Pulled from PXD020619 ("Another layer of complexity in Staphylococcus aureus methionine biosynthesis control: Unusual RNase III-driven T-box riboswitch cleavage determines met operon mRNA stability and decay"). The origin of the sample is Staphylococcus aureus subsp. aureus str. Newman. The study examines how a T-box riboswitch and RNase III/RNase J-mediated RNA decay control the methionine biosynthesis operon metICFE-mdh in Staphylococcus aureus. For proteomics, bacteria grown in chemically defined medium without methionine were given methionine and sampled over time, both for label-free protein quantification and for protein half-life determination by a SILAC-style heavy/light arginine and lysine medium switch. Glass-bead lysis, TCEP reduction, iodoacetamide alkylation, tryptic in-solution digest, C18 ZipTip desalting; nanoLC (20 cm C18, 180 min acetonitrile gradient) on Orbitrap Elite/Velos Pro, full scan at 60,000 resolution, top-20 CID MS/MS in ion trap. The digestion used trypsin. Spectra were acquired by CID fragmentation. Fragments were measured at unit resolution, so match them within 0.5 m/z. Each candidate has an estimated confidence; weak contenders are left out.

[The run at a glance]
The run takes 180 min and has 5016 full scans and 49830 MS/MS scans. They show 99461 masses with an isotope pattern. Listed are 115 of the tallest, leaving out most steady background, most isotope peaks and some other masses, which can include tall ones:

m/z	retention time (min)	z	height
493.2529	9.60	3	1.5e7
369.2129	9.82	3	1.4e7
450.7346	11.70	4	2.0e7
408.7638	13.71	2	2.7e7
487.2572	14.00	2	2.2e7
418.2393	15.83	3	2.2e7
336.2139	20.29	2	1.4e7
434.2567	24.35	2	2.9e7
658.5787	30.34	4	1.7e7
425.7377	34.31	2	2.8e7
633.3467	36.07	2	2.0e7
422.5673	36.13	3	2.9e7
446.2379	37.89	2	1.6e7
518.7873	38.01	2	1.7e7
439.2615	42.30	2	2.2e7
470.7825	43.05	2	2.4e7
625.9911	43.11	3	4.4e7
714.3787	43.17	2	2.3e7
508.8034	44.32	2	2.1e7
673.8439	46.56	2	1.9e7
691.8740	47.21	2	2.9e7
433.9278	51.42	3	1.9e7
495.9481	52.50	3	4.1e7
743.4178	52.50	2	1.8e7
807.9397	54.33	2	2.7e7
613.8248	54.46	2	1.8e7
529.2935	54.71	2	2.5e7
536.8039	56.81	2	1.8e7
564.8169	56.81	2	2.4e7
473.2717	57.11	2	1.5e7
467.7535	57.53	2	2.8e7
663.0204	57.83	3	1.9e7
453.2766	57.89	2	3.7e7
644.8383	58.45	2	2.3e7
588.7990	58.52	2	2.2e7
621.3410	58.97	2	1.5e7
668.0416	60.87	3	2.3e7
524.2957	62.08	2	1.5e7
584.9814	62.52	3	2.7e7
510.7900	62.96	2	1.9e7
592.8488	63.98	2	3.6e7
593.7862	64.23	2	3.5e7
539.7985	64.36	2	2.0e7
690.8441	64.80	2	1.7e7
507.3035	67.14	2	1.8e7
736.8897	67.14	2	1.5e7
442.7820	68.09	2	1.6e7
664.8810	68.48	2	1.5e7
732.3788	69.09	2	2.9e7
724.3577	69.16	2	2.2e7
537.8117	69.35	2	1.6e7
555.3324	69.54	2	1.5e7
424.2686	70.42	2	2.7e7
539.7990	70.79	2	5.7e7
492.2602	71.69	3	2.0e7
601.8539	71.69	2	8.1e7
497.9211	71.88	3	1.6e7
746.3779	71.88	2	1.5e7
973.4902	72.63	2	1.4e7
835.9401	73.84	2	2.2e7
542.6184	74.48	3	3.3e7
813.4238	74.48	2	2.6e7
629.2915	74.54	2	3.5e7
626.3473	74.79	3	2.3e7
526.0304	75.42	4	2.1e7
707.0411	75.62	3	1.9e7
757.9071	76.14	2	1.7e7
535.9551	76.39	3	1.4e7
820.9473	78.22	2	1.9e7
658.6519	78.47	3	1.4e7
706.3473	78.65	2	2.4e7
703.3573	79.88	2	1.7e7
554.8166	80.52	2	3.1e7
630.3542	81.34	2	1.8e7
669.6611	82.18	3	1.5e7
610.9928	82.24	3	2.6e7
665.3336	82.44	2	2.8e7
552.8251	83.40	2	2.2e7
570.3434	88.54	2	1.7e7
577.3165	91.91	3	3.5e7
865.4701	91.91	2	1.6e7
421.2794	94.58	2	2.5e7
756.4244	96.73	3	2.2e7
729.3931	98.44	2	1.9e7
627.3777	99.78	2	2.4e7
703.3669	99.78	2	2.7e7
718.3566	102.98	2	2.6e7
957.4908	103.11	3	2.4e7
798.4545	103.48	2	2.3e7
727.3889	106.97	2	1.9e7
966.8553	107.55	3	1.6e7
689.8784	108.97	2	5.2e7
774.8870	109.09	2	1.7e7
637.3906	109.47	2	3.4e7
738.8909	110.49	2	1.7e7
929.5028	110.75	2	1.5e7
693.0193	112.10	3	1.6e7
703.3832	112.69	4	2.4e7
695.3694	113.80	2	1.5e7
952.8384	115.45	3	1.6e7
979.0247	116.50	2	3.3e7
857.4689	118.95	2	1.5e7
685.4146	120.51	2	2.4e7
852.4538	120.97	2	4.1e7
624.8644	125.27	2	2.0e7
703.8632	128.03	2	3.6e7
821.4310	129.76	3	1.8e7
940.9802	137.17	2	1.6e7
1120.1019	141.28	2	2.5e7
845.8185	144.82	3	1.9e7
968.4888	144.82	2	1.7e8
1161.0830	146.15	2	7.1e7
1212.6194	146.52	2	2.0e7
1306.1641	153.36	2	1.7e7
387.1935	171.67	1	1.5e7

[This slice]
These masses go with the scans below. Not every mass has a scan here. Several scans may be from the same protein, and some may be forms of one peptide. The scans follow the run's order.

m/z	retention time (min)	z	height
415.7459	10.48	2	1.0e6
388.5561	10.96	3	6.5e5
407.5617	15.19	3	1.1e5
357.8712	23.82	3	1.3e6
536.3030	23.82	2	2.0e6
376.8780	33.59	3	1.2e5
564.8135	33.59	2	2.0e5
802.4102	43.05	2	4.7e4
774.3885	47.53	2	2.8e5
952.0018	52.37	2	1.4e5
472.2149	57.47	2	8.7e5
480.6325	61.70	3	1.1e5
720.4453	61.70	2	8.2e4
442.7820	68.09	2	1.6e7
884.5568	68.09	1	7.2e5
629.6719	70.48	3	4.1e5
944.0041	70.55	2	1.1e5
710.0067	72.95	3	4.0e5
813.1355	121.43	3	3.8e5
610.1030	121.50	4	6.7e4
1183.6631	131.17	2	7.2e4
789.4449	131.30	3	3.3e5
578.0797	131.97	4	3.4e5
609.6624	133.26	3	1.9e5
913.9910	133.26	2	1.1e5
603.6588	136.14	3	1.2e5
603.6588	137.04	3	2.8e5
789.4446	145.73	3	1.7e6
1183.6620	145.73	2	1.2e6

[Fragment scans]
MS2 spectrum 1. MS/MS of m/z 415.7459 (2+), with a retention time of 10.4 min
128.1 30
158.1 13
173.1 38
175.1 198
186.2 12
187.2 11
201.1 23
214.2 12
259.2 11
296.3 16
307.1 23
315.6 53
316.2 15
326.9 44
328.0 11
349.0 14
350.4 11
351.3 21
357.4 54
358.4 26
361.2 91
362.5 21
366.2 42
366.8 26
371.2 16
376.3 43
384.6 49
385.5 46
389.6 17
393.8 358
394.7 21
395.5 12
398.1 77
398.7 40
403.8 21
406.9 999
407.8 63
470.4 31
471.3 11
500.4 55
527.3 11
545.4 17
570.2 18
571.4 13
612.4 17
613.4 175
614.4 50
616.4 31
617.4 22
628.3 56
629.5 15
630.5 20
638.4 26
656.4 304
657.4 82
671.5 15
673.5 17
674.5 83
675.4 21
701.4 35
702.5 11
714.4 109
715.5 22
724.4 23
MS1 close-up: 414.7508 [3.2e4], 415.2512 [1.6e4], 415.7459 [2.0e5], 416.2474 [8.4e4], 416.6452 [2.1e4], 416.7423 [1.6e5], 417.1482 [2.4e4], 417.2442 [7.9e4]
Putative peptide: VTLRGER [90%]
Protein: Large ribosomal subunit protein uL5 (rplE, A6QJ80)
What each peak is: a2 173.1, y1 175.1, b2 201.1, y3 361.2, p-H2O²⁺ 406.9, b4 470.4, b4 isotope 471.3, y5-NH3 613.4, y5-NH3 isotope 614.4, y5 630.5, b6-H2O 638.4, b6 656.4, b6 isotope 657.4, y6-NH3 714.4, y6-NH3 isotope 715.5

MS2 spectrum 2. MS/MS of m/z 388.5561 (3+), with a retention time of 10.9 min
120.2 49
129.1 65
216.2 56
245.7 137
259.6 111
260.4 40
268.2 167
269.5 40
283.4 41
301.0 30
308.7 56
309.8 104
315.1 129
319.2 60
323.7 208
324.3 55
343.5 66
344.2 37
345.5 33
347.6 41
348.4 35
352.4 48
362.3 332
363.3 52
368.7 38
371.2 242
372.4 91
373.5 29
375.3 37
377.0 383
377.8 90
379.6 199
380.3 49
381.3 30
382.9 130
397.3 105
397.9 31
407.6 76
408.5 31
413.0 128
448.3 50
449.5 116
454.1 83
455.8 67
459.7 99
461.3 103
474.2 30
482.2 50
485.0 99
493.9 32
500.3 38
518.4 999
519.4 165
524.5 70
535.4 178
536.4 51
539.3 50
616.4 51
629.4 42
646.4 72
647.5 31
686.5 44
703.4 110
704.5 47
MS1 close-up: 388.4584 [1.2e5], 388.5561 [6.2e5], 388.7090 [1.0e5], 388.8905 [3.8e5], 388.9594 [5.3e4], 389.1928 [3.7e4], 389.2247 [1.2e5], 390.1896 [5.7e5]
Putative peptide: VRDFQGVSKK [99%]
Protein: Large ribosomal subunit protein uL5 (rplE, A6QJ80)
What each peak is: F immonium 120.2, y5²⁺ or b4²⁺ 259.6, b5²⁺ or y6²⁺ 323.7, y3 362.3, y3 isotope 363.3, b3 371.2, p-H2O³⁺ 382.9, y7²⁺ 397.3, y4 461.3, y5 518.4, y5 isotope 519.4, b6 703.4, b6 isotope 704.5

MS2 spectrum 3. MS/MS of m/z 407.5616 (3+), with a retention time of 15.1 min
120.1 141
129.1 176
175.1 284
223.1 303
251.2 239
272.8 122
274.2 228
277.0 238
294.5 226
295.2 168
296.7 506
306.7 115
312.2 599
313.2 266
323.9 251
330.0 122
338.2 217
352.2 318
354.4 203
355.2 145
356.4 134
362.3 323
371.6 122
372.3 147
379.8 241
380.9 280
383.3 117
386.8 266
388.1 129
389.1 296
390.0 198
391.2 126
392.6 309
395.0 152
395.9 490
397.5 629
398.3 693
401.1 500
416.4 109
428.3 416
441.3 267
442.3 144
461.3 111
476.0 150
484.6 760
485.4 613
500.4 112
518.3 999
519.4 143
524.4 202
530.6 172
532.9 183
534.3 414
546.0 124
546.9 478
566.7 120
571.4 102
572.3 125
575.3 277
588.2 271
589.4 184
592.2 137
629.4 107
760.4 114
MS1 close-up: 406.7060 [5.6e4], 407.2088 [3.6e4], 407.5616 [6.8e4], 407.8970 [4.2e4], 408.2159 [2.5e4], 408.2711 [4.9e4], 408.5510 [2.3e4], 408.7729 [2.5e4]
Relative to scan 2, this peptide measures about 57.02 Da heavier. Shared peaks include scan 2's y3, y4, y5 and y7²⁺. Shifted by that mass: scan 2's b3 to 428.3, b6 to 760.4.
Putative peptide: (cam)-VRDFQGVSKK [75%] / none of these [25%]
Protein: Large ribosomal subunit protein uL5 (rplE, A6QJ80), if the peptide is right
What each peak is: F immonium 120.1, a1 or y1-H2O 129.1, b2-H2O 295.2, y6²⁺ 323.9, b5²⁺ 352.2, y3 362.3, b6²⁺ 380.9, y7²⁺ 397.5, b3 428.3, y4 461.3, y5 518.3, y5 isotope 519.4, y9²⁺ 532.9, b4 575.3, b6 760.4

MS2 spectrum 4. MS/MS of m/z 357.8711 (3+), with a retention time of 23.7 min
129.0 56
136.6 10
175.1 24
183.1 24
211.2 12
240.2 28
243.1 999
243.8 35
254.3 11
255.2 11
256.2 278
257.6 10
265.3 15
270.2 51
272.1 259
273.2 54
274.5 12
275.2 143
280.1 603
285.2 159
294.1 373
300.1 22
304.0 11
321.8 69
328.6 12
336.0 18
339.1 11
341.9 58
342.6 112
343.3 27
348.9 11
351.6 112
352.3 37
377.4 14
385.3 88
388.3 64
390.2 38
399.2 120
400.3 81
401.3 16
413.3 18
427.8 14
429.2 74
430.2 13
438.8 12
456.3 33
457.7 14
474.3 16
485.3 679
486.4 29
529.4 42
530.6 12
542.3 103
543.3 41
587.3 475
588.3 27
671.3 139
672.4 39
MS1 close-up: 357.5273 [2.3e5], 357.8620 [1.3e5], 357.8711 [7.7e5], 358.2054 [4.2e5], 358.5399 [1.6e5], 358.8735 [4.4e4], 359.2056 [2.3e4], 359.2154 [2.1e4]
Putative peptide: LREGMPIGAK [99%]
Protein: Large ribosomal subunit protein uL5 (rplE, A6QJ80)
What each peak is: y5²⁺ 243.1, b2 270.2, y3 275.2, b5-H2O²⁺ 285.2, b5²⁺ 294.1, b6²⁺ 342.6, y4 388.3, b7-H2O²⁺ 390.2, b3 or b7²⁺ 399.2, b4 456.3, y5 485.3, y5 isotope 486.4, b5 587.3, b5 isotope 588.3

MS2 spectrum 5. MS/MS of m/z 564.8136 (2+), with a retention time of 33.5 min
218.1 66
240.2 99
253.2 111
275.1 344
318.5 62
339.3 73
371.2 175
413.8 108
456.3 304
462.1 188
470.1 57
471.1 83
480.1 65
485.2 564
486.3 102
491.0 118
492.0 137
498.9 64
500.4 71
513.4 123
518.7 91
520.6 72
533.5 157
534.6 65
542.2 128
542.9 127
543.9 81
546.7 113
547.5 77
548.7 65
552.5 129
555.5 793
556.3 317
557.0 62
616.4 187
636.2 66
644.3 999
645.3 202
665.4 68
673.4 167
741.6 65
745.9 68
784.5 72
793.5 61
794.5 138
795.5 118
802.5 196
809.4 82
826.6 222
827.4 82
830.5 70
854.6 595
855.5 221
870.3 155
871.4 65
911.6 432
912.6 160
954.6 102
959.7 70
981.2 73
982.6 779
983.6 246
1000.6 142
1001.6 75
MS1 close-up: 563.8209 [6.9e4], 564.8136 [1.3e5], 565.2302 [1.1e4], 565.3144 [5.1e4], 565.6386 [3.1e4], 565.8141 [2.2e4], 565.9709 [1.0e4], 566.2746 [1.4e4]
Against scan 4, the neutral mass is about 57.02 Da heavier. Recurring here: scan 4's y3 and y5. Shifted by that mass: scan 4's b4 to 513.4, b5 to 644.3.
Putative peptide: (cam)-LREGMPIGAK [85%] / none of these [15%]
Protein: Large ribosomal subunit protein uL5 (rplE, A6QJ80)
What each peak is: y2 218.1, y3 275.1, y4-NH3 or b6²⁺ 371.2, b3 456.3, y9²⁺ 480.1, y5 485.2, y5 isotope 486.3, b9²⁺ 492.0, b4 513.4, p-H2O²⁺ 555.5, y6 616.4, b5 644.3, b5 isotope 645.3, y7 673.4, b6 741.6, y8-H2O 784.5, y8 802.5, b7 854.6, b7 isotope 855.5, b8 911.6, b8 isotope 912.6, b9 982.6, b9 isotope 983.6

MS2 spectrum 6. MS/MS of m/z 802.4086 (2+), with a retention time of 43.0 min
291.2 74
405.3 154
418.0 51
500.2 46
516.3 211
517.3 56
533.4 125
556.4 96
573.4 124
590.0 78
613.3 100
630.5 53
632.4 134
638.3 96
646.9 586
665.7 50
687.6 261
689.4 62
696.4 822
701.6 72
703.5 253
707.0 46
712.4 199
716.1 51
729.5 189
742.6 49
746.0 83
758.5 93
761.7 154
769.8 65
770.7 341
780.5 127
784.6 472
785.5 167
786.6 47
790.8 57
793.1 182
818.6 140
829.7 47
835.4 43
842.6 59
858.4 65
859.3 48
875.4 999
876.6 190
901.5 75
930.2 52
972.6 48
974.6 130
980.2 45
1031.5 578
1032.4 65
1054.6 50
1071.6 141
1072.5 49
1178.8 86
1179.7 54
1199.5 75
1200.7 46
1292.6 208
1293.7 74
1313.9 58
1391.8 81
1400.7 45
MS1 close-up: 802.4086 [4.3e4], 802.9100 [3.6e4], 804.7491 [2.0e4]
Putative peptide: unidentified

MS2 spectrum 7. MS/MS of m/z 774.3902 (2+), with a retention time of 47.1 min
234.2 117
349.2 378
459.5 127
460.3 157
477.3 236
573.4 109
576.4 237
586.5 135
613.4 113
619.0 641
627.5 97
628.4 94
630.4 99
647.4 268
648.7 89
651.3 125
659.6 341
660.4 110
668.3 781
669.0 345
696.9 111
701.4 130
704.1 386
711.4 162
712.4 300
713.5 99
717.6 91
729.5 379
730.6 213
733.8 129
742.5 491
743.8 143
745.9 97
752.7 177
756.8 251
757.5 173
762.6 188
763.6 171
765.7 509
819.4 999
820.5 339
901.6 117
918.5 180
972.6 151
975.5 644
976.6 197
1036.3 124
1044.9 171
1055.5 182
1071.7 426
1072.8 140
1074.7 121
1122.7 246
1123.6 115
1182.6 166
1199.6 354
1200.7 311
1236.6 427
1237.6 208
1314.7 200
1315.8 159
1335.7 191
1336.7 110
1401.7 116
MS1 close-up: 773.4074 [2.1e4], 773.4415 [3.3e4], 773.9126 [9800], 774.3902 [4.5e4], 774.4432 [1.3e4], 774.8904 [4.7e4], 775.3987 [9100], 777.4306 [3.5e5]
Putative peptide: IVVNM(ox)GVGDAVQN(deam)SK [75%] / IVVNM(ox)GVGDAVQ(deam)NSK [20%]
Protein: Large ribosomal subunit protein uL5 (rplE, A6QJ80)
What each peak is (first sequence): y2 234.2, y3 349.2, y4 477.3, b5 573.4, y5 576.4, b6-NH3 613.4, y12²⁺ 619.0, b6 630.4, y6 647.4, y13²⁺ 668.3, b7-H2O 711.4, b7-NH3 712.4, b7-NH3 isotope 713.5, b7 729.5, b7 isotope 730.6, y7 762.6, p-H2O²⁺ 765.7, y8 819.4, y8 isotope 820.5, b9 901.6, y9 918.5, b10 972.6, y10 975.5, y10 isotope 976.6, b11 1071.7, b11 isotope 1072.8, y11 1122.7, y11 isotope 1123.6, b12-NH3 1182.6, b12 1199.6, b12 isotope 1200.7, y12 1236.6, y12 isotope 1237.6, b13 1314.7, b13 isotope 1315.8, y13 1335.7, y13 isotope 1336.7, b14 1401.7

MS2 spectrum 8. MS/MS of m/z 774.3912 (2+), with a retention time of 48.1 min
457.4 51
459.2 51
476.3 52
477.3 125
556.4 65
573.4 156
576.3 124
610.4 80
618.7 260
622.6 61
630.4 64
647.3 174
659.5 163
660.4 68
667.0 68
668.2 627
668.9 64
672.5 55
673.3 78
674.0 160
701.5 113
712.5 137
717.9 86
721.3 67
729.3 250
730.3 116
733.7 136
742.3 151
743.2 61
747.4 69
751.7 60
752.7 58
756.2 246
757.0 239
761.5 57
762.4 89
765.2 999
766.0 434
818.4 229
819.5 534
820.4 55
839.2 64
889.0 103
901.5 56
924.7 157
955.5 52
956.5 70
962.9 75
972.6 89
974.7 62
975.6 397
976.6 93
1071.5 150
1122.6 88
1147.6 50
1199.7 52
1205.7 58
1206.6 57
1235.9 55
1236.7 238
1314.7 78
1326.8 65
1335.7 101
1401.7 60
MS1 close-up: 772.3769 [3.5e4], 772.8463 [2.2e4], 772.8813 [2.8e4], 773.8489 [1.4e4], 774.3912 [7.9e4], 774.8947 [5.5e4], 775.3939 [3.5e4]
Putative peptide: IVVNM(ox)GVGDAVQN(deam)SK [90%] / IVVNM(ox)GVGDAVQ(deam)NSK [10%]
Protein: Large ribosomal subunit protein uL5 (rplE, A6QJ80)
What each peak is (first sequence): y4-H2O 459.2, y4 477.3, b5-NH3 556.4, b5 573.4, y5 576.3, y12²⁺ 618.7, y6 647.3, y13-H2O²⁺ 659.5, y13²⁺ 668.2, a7 701.5, b7-NH3 712.5, y14²⁺ 717.9, b7 729.3, b7 isotope 730.3, y7 762.4, p-H2O²⁺ 765.2, y8 819.5, y8 isotope 820.4, b10-NH3 955.5, b10 972.6, y10 975.6, y10 isotope 976.6, b11 1071.5, y11 1122.6, b12 1199.7, y12 1236.7, b13 1314.7, y13 1335.7, b14 1401.7

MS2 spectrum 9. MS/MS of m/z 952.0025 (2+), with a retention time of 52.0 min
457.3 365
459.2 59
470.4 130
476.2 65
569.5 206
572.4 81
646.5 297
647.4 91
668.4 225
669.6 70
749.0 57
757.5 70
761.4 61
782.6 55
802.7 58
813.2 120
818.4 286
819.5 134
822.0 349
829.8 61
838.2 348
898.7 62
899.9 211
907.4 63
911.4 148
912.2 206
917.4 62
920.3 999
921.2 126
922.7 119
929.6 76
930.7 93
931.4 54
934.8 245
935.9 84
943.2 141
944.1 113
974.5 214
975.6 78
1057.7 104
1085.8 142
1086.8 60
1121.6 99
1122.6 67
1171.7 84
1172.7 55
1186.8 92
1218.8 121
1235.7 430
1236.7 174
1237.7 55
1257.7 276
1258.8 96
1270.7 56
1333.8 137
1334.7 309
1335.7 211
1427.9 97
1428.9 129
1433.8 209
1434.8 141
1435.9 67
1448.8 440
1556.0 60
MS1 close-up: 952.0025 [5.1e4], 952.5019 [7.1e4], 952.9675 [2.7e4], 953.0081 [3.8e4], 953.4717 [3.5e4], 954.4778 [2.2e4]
Putative peptide: IDKIVVNM(ox)GVGDAVQNSK [99%]
Protein: Large ribosomal subunit protein uL5 (rplE, A6QJ80)
What each peak is: b4 470.4, y4 476.2, b5 569.5, y6 646.5, y6 isotope 647.4, b6 668.4, b6 isotope 669.6, y7 761.4, b7 782.6, y8 818.4, y8 isotope 819.5, y16²⁺ 838.2, y9 917.4, b8 929.6, p-H2O²⁺ 943.2, y10 974.5, y10 isotope 975.6, a10 1057.7, y11 1121.6, y11 isotope 1122.6, y12 1235.7, y12 isotope 1236.7, b12 1257.7, b12 isotope 1258.8, y13 1334.7, y13 isotope 1335.7, b14 1427.9, y14 1433.8, y14 isotope 1434.8, b15 1556.0

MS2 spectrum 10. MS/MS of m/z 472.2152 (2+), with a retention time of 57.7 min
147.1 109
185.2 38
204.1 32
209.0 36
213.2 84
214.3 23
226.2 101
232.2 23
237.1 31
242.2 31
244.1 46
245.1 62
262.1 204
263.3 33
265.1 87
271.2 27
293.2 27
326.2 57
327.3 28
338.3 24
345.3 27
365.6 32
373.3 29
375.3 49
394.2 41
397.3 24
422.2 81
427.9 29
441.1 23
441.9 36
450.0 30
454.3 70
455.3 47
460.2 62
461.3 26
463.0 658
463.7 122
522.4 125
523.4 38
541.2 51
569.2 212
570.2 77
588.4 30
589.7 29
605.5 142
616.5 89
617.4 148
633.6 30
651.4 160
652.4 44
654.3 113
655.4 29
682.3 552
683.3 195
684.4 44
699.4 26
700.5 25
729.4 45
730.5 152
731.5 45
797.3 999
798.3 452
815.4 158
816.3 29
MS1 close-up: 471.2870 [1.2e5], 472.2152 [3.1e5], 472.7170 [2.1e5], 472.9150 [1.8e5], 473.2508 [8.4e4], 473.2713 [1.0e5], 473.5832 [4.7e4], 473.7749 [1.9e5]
Putative peptide: no reliable match

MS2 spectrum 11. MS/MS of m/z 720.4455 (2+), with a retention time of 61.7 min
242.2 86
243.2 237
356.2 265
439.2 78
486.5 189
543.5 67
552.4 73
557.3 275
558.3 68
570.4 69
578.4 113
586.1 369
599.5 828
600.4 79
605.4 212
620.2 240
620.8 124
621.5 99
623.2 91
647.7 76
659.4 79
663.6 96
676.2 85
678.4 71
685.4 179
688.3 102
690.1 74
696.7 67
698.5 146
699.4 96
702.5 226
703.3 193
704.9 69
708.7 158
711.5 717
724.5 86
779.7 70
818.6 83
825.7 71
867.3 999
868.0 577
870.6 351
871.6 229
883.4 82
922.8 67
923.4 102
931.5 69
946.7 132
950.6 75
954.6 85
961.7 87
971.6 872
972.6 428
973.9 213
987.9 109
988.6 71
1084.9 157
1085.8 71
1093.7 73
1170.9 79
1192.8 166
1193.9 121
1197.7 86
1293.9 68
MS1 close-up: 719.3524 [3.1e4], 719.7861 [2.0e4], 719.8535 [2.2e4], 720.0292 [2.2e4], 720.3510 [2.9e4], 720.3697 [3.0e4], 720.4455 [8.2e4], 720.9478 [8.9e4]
Putative peptide: LELITGQKPLVTK [99%]
Protein: Large ribosomal subunit protein uL5 (rplE, A6QJ80)
What each peak is: b2 243.2, b3 356.2, y9²⁺ 486.5, b5-H2O 552.4, y5 557.3, y5 isotope 558.3, b5 570.4, y11²⁺ 599.5, y6 685.4, p-H2O²⁺ 711.5, y8 870.6, y8 isotope 871.6, y9-NH3 954.6, y9 971.6, y9 isotope 972.6, b10 1093.7, b11 1192.8, b11 isotope 1193.9, y11 1197.7, b12 1293.9

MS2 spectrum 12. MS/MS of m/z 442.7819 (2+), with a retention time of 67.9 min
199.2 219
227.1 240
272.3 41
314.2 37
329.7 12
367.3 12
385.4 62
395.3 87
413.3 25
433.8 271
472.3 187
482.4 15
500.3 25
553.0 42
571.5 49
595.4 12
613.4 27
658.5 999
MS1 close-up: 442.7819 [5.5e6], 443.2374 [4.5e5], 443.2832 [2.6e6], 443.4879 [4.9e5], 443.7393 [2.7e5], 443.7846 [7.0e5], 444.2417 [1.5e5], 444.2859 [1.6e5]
Putative peptide: LISVSLPR [99%]
Protein: Large ribosomal subunit protein uL5 (rplE, A6QJ80)
What each peak is: a2 199.2, b2 227.1, y2 272.3, b3 314.2, y3-H2O 367.3, b4-H2O 395.3, b4 413.3, p-H2O²⁺ 433.8, y4 472.3, b5-H2O 482.4, b5 500.3, y5 571.5, b6-H2O 595.4, b6 613.4, y6 658.5

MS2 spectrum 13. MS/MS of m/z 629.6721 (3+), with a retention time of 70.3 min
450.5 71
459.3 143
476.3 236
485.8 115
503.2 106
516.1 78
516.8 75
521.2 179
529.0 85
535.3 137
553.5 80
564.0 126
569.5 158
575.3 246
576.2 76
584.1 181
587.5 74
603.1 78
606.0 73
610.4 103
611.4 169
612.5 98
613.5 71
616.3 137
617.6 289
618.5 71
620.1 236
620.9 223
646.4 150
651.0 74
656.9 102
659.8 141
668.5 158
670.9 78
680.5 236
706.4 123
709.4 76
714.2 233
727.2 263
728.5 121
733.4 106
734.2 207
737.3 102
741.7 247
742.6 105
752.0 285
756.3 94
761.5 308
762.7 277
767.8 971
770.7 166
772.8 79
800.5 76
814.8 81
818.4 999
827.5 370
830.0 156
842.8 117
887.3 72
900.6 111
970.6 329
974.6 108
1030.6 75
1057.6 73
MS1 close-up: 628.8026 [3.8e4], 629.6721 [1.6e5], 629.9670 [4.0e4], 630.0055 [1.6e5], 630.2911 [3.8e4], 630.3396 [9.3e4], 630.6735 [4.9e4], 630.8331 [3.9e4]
Against scan 9, this peptide measures about 16.00 Da lighter. The peaks in common include that scan's b5, b6, y4, y6, y7, y8 and y10. Moved by the same mass, divided by the ion's charge: scan 9's y16²⁺ to 830.0.
Putative peptide: IDKIVVNMGVGDAVQNSK [99%]
Protein: Large ribosomal subunit protein uL5 (rplE, A6QJ80)
What each peak is: y9²⁺ or y4-NH3 459.3, y4 476.3, b9²⁺ 485.8, b10²⁺ 535.3, y11²⁺ 553.5, b11²⁺ 564.0, b5 569.5, y5 575.3, y5 isotope 576.2, y12²⁺ 610.4, y6 646.4, y13-H2O²⁺ 651.0, b13²⁺ 656.9, b6 668.5, b14²⁺ 706.4, y14²⁺ 709.4, y7 761.5, b15²⁺ 770.7, y8-H2O 800.5, y8 818.4, b16²⁺ 827.5, y16²⁺ 830.0, b9 970.6, y10 974.6

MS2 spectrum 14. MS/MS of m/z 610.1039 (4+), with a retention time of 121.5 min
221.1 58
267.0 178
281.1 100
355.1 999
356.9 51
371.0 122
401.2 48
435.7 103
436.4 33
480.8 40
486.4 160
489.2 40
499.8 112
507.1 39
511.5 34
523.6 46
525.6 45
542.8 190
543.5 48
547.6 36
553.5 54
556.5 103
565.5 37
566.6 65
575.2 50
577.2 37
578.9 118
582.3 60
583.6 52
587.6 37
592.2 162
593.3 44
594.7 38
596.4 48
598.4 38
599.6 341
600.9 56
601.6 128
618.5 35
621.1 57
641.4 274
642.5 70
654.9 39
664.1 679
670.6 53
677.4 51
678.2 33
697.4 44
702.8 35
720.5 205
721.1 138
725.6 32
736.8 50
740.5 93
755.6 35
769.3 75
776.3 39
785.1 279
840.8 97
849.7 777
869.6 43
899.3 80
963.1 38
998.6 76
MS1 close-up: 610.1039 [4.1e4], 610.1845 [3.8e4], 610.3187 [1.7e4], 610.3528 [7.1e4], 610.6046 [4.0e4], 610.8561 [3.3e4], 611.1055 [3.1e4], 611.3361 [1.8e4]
Putative peptide: KVLDNAVEELELITGQKPLVTK [90%]
Protein: Large ribosomal subunit protein uL5 (rplE, A6QJ80)
What each peak is: b7²⁺ 371.0, b8²⁺ or y8²⁺ 435.7, y9²⁺ 486.4, b9²⁺ 499.8, y10²⁺ 542.8, b10²⁺ 556.5, y11²⁺ 599.6, b11²⁺ 621.1, b6 641.4, b6 isotope 642.5, y12²⁺ 664.1, y13²⁺ 720.5, b7 740.5, y15-H2O²⁺ 840.8, y15²⁺ 849.7, b8 869.6, y16²⁺ 899.3, b9 998.6

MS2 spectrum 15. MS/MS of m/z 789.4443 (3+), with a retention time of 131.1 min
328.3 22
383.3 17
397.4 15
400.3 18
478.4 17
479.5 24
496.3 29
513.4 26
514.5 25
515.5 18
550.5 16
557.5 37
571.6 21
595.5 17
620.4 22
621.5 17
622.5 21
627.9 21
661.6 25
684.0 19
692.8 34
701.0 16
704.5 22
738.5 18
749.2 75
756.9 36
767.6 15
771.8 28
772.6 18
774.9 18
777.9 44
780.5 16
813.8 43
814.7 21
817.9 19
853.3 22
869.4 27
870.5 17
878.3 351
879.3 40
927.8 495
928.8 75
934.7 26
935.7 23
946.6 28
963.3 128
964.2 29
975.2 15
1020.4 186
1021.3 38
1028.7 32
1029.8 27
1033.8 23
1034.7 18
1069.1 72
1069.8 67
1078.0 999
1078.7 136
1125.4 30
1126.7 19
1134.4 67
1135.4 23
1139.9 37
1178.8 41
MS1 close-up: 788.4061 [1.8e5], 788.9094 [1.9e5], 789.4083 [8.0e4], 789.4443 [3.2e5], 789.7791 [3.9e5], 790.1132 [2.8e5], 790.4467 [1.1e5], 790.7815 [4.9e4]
Putative peptide: VLDNAVEELELITGQK(cam)PLVTK [60%] / none of these [40%]
Protein: Large ribosomal subunit protein uL5 (rplE, A6QJ80), if the peptide is right
What each peak is: b3 328.3, b5-NH3 496.3, b5 513.4, y5 557.5, y10²⁺ 571.6, y11²⁺ 627.9, y12²⁺ 692.8, y14²⁺ 813.8, y15²⁺ 878.3, y16²⁺ or y8 927.8, y17²⁺ 963.3, y18²⁺ 1020.4, y9 1028.7, y9 isotope 1029.8, y19²⁺ 1078.0, y20²⁺ 1134.4

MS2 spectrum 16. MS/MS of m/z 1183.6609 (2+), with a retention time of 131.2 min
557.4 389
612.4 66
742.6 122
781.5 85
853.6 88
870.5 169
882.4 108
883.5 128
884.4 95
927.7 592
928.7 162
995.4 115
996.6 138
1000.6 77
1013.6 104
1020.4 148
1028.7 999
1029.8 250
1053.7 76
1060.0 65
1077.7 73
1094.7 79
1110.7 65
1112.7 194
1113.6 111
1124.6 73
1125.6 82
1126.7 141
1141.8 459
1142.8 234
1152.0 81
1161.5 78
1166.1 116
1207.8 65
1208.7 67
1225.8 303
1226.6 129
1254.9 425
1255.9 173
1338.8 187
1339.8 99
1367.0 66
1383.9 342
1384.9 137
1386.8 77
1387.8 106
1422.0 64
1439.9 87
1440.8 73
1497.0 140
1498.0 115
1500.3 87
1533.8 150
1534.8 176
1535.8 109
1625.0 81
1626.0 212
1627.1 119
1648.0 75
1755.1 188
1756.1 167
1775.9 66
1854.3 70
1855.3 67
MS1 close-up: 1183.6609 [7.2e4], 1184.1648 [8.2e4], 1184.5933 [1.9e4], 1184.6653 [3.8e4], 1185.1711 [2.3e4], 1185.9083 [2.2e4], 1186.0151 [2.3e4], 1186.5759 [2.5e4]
Putative peptide: VLDNAVEELELITGQK(cam)PLVTK [90%]
Protein: Large ribosomal subunit protein uL5 (rplE, A6QJ80)
What each peak is: y5 557.4, b6 612.4, y6 742.6, b8-NH3 or y7-NH3 853.6, b8 870.5, y8 927.7, y8 isotope 928.7, y18²⁺ 1020.4, y9 1028.7, y9 isotope 1029.8, y19²⁺ 1077.7, b10-H2O 1094.7, b20²⁺ 1110.7, b10 1112.7, b10 isotope 1113.6, y10 1141.8, y10 isotope 1142.8, b11-H2O 1207.8, b11-NH3 1208.7, b11 1225.8, b11 isotope 1226.6, y11 1254.9, y11 isotope 1255.9, b12 1338.8, b12 isotope 1339.8, y12-NH3 1367.0, y12 1383.9, y12 isotope 1384.9, b13-H2O 1422.0, b13 1439.9, b13 isotope 1440.8, y13 1497.0, y13 isotope 1498.0, b15 1625.0, y14 1626.0, y14 isotope 1627.1, y15 1755.1, y15 isotope 1756.1, y16 1854.3, y16 isotope 1855.3

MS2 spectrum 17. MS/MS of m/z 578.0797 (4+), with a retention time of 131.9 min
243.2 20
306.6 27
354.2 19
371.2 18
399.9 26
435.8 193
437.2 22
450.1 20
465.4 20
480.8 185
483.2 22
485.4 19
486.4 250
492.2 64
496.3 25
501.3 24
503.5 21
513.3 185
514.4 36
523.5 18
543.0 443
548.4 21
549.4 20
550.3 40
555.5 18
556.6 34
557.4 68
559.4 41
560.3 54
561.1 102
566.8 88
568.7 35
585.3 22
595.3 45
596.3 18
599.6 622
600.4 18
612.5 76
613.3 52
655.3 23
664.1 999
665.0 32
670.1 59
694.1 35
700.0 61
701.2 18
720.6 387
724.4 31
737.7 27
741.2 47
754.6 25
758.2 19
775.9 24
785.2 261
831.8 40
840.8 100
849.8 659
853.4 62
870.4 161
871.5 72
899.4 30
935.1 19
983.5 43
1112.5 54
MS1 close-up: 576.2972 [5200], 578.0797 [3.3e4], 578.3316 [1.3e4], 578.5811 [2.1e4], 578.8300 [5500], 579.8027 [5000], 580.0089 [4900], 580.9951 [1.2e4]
Compared with scan 16, the neutral mass is about 57.02 Da lighter. Shared peaks include scan 16's b6, b8, b10 and y5.
Putative peptide: VLDNAVEELELITGQKPLVTK [99%]
Protein: Large ribosomal subunit protein uL5 (rplE, A6QJ80)
What each peak is: y8²⁺ or b8²⁺ 435.8, y13³⁺ 480.8, y9²⁺ 486.4, b5-NH3 496.3, b5 513.3, b5 isotope 514.4, y10²⁺ 543.0, y5 557.4, y15-NH3³⁺ or y15-H2O³⁺ 561.1, y15³⁺ 566.8, b6-NH3 595.3, b6-NH3 isotope 596.3, y11²⁺ 599.6, b6 612.5, y12²⁺ 664.1, y13²⁺ or b13²⁺ 720.6, b7-NH3 724.4, y14²⁺ 785.2, y15-H2O²⁺ or y15-NH3²⁺ 840.8, y15²⁺ 849.8, b8 870.4, b8 isotope 871.5, b9 983.5, b10 1112.5

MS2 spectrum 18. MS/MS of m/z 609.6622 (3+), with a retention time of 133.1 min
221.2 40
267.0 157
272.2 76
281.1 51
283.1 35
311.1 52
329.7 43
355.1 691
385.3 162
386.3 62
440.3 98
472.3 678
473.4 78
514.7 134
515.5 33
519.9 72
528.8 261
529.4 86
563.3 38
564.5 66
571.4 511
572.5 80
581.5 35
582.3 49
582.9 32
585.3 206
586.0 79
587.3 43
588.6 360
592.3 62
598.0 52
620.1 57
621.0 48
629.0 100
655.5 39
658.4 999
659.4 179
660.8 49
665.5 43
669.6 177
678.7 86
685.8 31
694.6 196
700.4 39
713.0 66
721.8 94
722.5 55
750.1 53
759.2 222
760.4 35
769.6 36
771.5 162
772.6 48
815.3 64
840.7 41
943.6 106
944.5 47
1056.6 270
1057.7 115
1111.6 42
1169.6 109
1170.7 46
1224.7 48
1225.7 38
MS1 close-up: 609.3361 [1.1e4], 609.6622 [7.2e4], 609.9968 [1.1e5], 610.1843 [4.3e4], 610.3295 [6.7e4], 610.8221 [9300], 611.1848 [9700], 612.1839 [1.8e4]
Relative to scan 12, the neutral mass is about 942.42 Da heavier. Recurring here: scan 12's y2, y4, y5 and y6. Moved by the same mass: that scan's b2 to 1169.6 (b9 here).
Putative peptide: M(ox)YEFLDKLISVSLPR [99%]
Protein: Large ribosomal subunit protein uL5 (rplE, A6QJ80)
What each peak is: y2 272.2, a2 283.1, b2 311.1, y6²⁺ 329.7, y3 385.3, b3 440.3, y4 472.3, y4 isotope 473.4, b8²⁺ 528.8, y10²⁺ 564.5, y5 571.4, y5 isotope 572.5, b9²⁺ 585.3, b4 587.3, b10²⁺ 629.0, y6 658.4, y6 isotope 659.4, b11-H2O²⁺ 669.6, b11²⁺ 678.7, y12²⁺ 694.6, b5 700.4, b12²⁺ 721.8, y13²⁺ 759.2, y7 771.5, y7 isotope 772.6, b6 815.3, y14²⁺ 840.7, b7 943.6, b7 isotope 944.5, b8 1056.6, b8 isotope 1057.7, b9 1169.6, b9 isotope 1170.7

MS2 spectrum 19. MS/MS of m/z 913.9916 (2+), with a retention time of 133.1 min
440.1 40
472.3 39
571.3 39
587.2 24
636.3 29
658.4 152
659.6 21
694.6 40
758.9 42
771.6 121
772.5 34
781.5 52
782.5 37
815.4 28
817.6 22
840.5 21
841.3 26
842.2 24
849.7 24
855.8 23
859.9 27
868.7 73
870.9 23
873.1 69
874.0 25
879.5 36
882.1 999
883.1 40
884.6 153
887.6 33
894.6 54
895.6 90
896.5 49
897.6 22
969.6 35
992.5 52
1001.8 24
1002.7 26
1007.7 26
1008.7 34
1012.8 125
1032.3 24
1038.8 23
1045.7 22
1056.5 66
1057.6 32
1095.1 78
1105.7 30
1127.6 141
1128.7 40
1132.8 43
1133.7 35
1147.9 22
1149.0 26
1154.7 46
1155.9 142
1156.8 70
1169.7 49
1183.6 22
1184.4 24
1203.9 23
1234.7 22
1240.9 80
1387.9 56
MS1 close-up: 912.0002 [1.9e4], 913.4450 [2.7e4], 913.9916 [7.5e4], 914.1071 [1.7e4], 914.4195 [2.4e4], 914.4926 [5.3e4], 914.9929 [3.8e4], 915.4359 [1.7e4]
Same neutral mass as scan 18, in a different charge state and at about the same time. The peaks in common include that scan's b6, b8, b9, y4, y5, y6, y7 and y14²⁺.
Putative peptide: M(ox)YEFLDKLISVSLPR [99%]
Protein: Large ribosomal subunit protein uL5 (rplE, A6QJ80)
What each peak is: y4 472.3, y5 571.3, b4 587.2, y6 658.4, y6 isotope 659.6, y7 771.6, y7 isotope 772.5, b6 815.4, y14²⁺ 840.5, y8 884.6, y9 1012.8, b8 1056.5, b8 isotope 1057.6, y10 1127.6, y10 isotope 1128.7, b9 1169.7, y11 1240.9, y12 1387.9

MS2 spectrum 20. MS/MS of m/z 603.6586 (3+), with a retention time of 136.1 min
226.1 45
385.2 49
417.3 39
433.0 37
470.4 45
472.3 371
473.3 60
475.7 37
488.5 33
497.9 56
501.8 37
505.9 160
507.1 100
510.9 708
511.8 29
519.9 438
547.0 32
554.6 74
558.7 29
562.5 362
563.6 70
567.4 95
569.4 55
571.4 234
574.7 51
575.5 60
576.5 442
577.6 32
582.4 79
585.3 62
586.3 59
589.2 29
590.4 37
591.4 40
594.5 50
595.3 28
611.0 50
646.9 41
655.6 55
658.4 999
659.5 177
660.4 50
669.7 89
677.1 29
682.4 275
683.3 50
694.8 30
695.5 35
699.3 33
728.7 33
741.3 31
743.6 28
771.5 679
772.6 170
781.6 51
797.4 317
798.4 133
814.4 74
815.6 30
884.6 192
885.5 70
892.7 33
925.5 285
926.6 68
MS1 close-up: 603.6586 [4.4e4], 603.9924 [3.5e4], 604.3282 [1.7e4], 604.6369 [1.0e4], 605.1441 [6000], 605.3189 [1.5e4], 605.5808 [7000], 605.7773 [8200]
Relative to scan 18, this peptide measures about 18.01 Da lighter. The peaks in common include scan 18's y3, y4, y5, y6 and y7. Moved by the same mass, divided by the ion's charge: scan 18's b4 to 569.4, b5 to 682.4, b6 to 797.4, b7 to 925.5, b8²⁺ to 519.9.
Putative peptide: M(ox)YE(-h2o)FLDKLISVSLPR [75%] / M(ox)YEFLD(-h2o)KLISVSLPR [10%] / none of these [15%]
Protein: Large ribosomal subunit protein uL5 (rplE, A6QJ80), if the peptide is right
What each peak is (first sequence): y3 385.2, y4 472.3, y4 isotope 473.3, b8-H2O²⁺ 510.9, b8²⁺ 519.9, b9-H2O²⁺ 567.4, b4 569.4, y5 571.4, b9²⁺ 576.5, y6 658.4, y6 isotope 659.5, b11²⁺ 669.7, b5 682.4, b5 isotope 683.3, y7 771.5, y7 isotope 772.6, b6 797.4, b6 isotope 798.4, y8 884.6, y8 isotope 885.5, b7 925.5, b7 isotope 926.6

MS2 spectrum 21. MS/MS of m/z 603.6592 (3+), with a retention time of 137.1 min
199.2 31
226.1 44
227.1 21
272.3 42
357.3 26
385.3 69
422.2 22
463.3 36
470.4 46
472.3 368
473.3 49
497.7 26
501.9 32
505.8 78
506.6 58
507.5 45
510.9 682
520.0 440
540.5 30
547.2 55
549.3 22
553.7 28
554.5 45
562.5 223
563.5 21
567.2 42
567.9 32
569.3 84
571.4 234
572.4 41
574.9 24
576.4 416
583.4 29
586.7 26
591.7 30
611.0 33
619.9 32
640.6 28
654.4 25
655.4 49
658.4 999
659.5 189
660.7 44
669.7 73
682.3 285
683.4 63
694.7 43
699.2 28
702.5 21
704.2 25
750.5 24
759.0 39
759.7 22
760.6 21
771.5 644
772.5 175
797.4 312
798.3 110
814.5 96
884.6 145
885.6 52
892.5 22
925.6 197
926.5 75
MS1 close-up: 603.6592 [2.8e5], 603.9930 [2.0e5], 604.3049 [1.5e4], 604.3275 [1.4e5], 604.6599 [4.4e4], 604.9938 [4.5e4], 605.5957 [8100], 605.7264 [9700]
Compared with scan 18, this peptide measures about 18.01 Da lighter. Recurring here: that scan's y2, y3, y4, y5, y6 and y7. Moved by the same mass: scan 18's b3 to 422.2, b4 to 569.3, b5 to 682.3, b6 to 797.4, b7 to 925.6.
Putative peptide: M(ox)YE(-h2o)FLDKLISVSLPR [80%] / none of these [20%]
Protein: Large ribosomal subunit protein uL5 (rplE, A6QJ80), if the peptide is right
What each peak is: y2 272.3, y3 385.3, b3 422.2, y4 472.3, y4 isotope 473.3, b8-H2O²⁺ 510.9, b8²⁺ 520.0, b4 569.3, y5 571.4, y5 isotope 572.4, b9²⁺ 576.4, b10²⁺ 619.9, y6 658.4, y6 isotope 659.5, b5 682.3, b5 isotope 683.4, y7 771.5, y7 isotope 772.5, b6 797.4, b6 isotope 798.3, y8 884.6, y8 isotope 885.6, b7 925.6, b7 isotope 926.5

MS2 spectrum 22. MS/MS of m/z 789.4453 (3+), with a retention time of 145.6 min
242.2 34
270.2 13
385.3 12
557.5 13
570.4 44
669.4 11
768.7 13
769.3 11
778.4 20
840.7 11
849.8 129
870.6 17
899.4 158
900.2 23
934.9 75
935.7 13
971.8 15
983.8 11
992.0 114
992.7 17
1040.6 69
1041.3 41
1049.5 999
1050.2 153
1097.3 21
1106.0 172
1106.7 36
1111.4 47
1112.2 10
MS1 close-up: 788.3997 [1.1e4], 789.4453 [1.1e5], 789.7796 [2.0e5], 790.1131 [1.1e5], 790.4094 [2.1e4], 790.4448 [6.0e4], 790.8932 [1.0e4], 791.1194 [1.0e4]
Relative to scan 17, the neutral mass is about 57.02 Da heavier. Recurring here: scan 17's y5 and y15²⁺. Moved by the same mass: that scan's b5 to 570.4, b6 to 669.4, b9 to 1040.6.
Putative peptide: (cam)-VLDNAVEELELITGQKPLVTK [85%] / none of these [15%]
Protein: Large ribosomal subunit protein uL5 (rplE, A6QJ80)
What each peak is: a2 242.2, b3 385.3, y5 557.5, b5 570.4, b6 669.4, y15²⁺ 849.8, y8 870.6, y16²⁺ 899.4, y17²⁺ 934.9, y18²⁺ 992.0, b9 1040.6, y19²⁺ 1049.5, y20²⁺ 1106.0

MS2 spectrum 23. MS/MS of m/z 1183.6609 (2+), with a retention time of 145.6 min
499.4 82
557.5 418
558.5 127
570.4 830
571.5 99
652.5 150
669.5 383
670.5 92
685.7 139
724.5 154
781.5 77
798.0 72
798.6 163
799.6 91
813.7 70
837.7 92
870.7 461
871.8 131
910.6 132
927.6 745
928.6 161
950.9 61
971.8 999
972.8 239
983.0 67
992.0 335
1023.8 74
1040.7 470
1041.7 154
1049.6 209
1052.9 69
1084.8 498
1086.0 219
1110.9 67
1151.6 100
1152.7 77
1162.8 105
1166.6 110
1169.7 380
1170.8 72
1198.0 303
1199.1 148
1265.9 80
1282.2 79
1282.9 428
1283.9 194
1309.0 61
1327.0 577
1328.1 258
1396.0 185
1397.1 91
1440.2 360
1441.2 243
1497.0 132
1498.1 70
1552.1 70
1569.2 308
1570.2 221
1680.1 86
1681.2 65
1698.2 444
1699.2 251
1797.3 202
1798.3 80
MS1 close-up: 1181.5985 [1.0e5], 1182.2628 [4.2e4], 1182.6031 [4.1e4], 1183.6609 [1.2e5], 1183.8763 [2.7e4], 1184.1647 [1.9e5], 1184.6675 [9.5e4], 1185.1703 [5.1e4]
The same neutral mass as scan 22, in a different charge state and at about the same time. The peaks in common include scan 22's b5, b6, b9, y5, y8, y18²⁺ and y19²⁺.
Putative peptide: (cam)-VLDNAVEELELITGQKPLVTK [70%] / none of these [30%]
Protein: Large ribosomal subunit protein uL5 (rplE, A6QJ80), if the peptide is right
What each peak is: b4 499.4, y5 557.5, y5 isotope 558.5, b5 570.4, b5 isotope 571.5, b6-NH3 652.5, b6 669.5, b6 isotope 670.5, y6 685.7, b7-NH3 781.5, b7 798.6, b7 isotope 799.6, y7 813.7, y8 870.7, y8 isotope 871.8, b8-NH3 910.6, b8 927.6, b8 isotope 928.6, y9 971.8, y9 isotope 972.8, y18-H2O²⁺ 983.0, y18²⁺ 992.0, b9-NH3 1023.8, b9 1040.7, b9 isotope 1041.7, y19²⁺ 1049.6, y10 1084.8, y10 isotope 1086.0, b20²⁺ 1110.9, b10-H2O 1151.6, b10 1169.7, b10 isotope 1170.8, y11 1198.0, y11 isotope 1199.1, b11-NH3 1265.9, b11 1282.9, b11 isotope 1283.9, y12-H2O 1309.0, y12 1327.0, y12 isotope 1328.1, b12 1396.0, b12 isotope 1397.1, y13 1440.2, y13 isotope 1441.2, b13 1497.0, b13 isotope 1498.1, y14-NH3 1552.1, y14 1569.2, y14 isotope 1570.2, y15-H2O 1680.1, y15 1698.2, y15 isotope 1699.2, y16 1797.3, y16 isotope 1798.3

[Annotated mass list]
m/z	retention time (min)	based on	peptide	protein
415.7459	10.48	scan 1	VTLRGER	rplE
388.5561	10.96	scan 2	VRDFQGVSKK	rplE
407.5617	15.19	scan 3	(cam)-VRDFQGVSKK (uncertain)	rplE, if the peptide is right
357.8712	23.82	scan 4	LREGMPIGAK	rplE
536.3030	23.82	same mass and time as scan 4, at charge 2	LREGMPIGAK	rplE
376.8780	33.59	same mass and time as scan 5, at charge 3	(cam)-LREGMPIGAK	rplE
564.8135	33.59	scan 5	(cam)-LREGMPIGAK	rplE
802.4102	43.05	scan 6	unknown	-
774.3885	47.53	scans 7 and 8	IVVNM(ox)GVGDAVQN(deam)SK (site uncertain)	rplE
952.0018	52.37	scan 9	IDKIVVNM(ox)GVGDAVQNSK	rplE
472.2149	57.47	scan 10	unknown	-
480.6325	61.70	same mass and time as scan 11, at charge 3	LELITGQKPLVTK	rplE
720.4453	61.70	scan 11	LELITGQKPLVTK	rplE
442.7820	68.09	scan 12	LISVSLPR	rplE
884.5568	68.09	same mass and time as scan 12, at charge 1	LISVSLPR	rplE
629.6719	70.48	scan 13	IDKIVVNMGVGDAVQNSK	rplE
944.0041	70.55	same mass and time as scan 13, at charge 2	IDKIVVNMGVGDAVQNSK	rplE
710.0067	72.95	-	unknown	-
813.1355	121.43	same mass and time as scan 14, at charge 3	KVLDNAVEELELITGQKPLVTK	rplE
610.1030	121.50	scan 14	KVLDNAVEELELITGQKPLVTK	rplE
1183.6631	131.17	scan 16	VLDNAVEELELITGQK(cam)PLVTK	rplE
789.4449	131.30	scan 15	VLDNAVEELELITGQK(cam)PLVTK (uncertain)	rplE, if the peptide is right
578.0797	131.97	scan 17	VLDNAVEELELITGQKPLVTK	rplE
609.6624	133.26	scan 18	M(ox)YEFLDKLISVSLPR	rplE
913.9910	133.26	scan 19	M(ox)YEFLDKLISVSLPR	rplE
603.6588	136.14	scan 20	M(ox)YE(-h2o)FLDKLISVSLPR (uncertain)	rplE, if the peptide is right
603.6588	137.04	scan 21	M(ox)YE(-h2o)FLDKLISVSLPR (uncertain)	rplE, if the peptide is right
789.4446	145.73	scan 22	(cam)-VLDNAVEELELITGQKPLVTK	rplE
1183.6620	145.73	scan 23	(cam)-VLDNAVEELELITGQKPLVTK (uncertain)	rplE, if the peptide is right

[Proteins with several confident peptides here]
- Scans 1, 2, 4, 5, 7, 8, 9, 11, 12, 13, 14, 16, 17, 18, 19 and 22: 10 peptides of Large ribosomal subunit protein uL5 (rplE, A6QJ80). These scans cover residues 31-69 and 79-120 of its 179 residues. Scans 3, 15, 20, 21 and 23 may belong here too.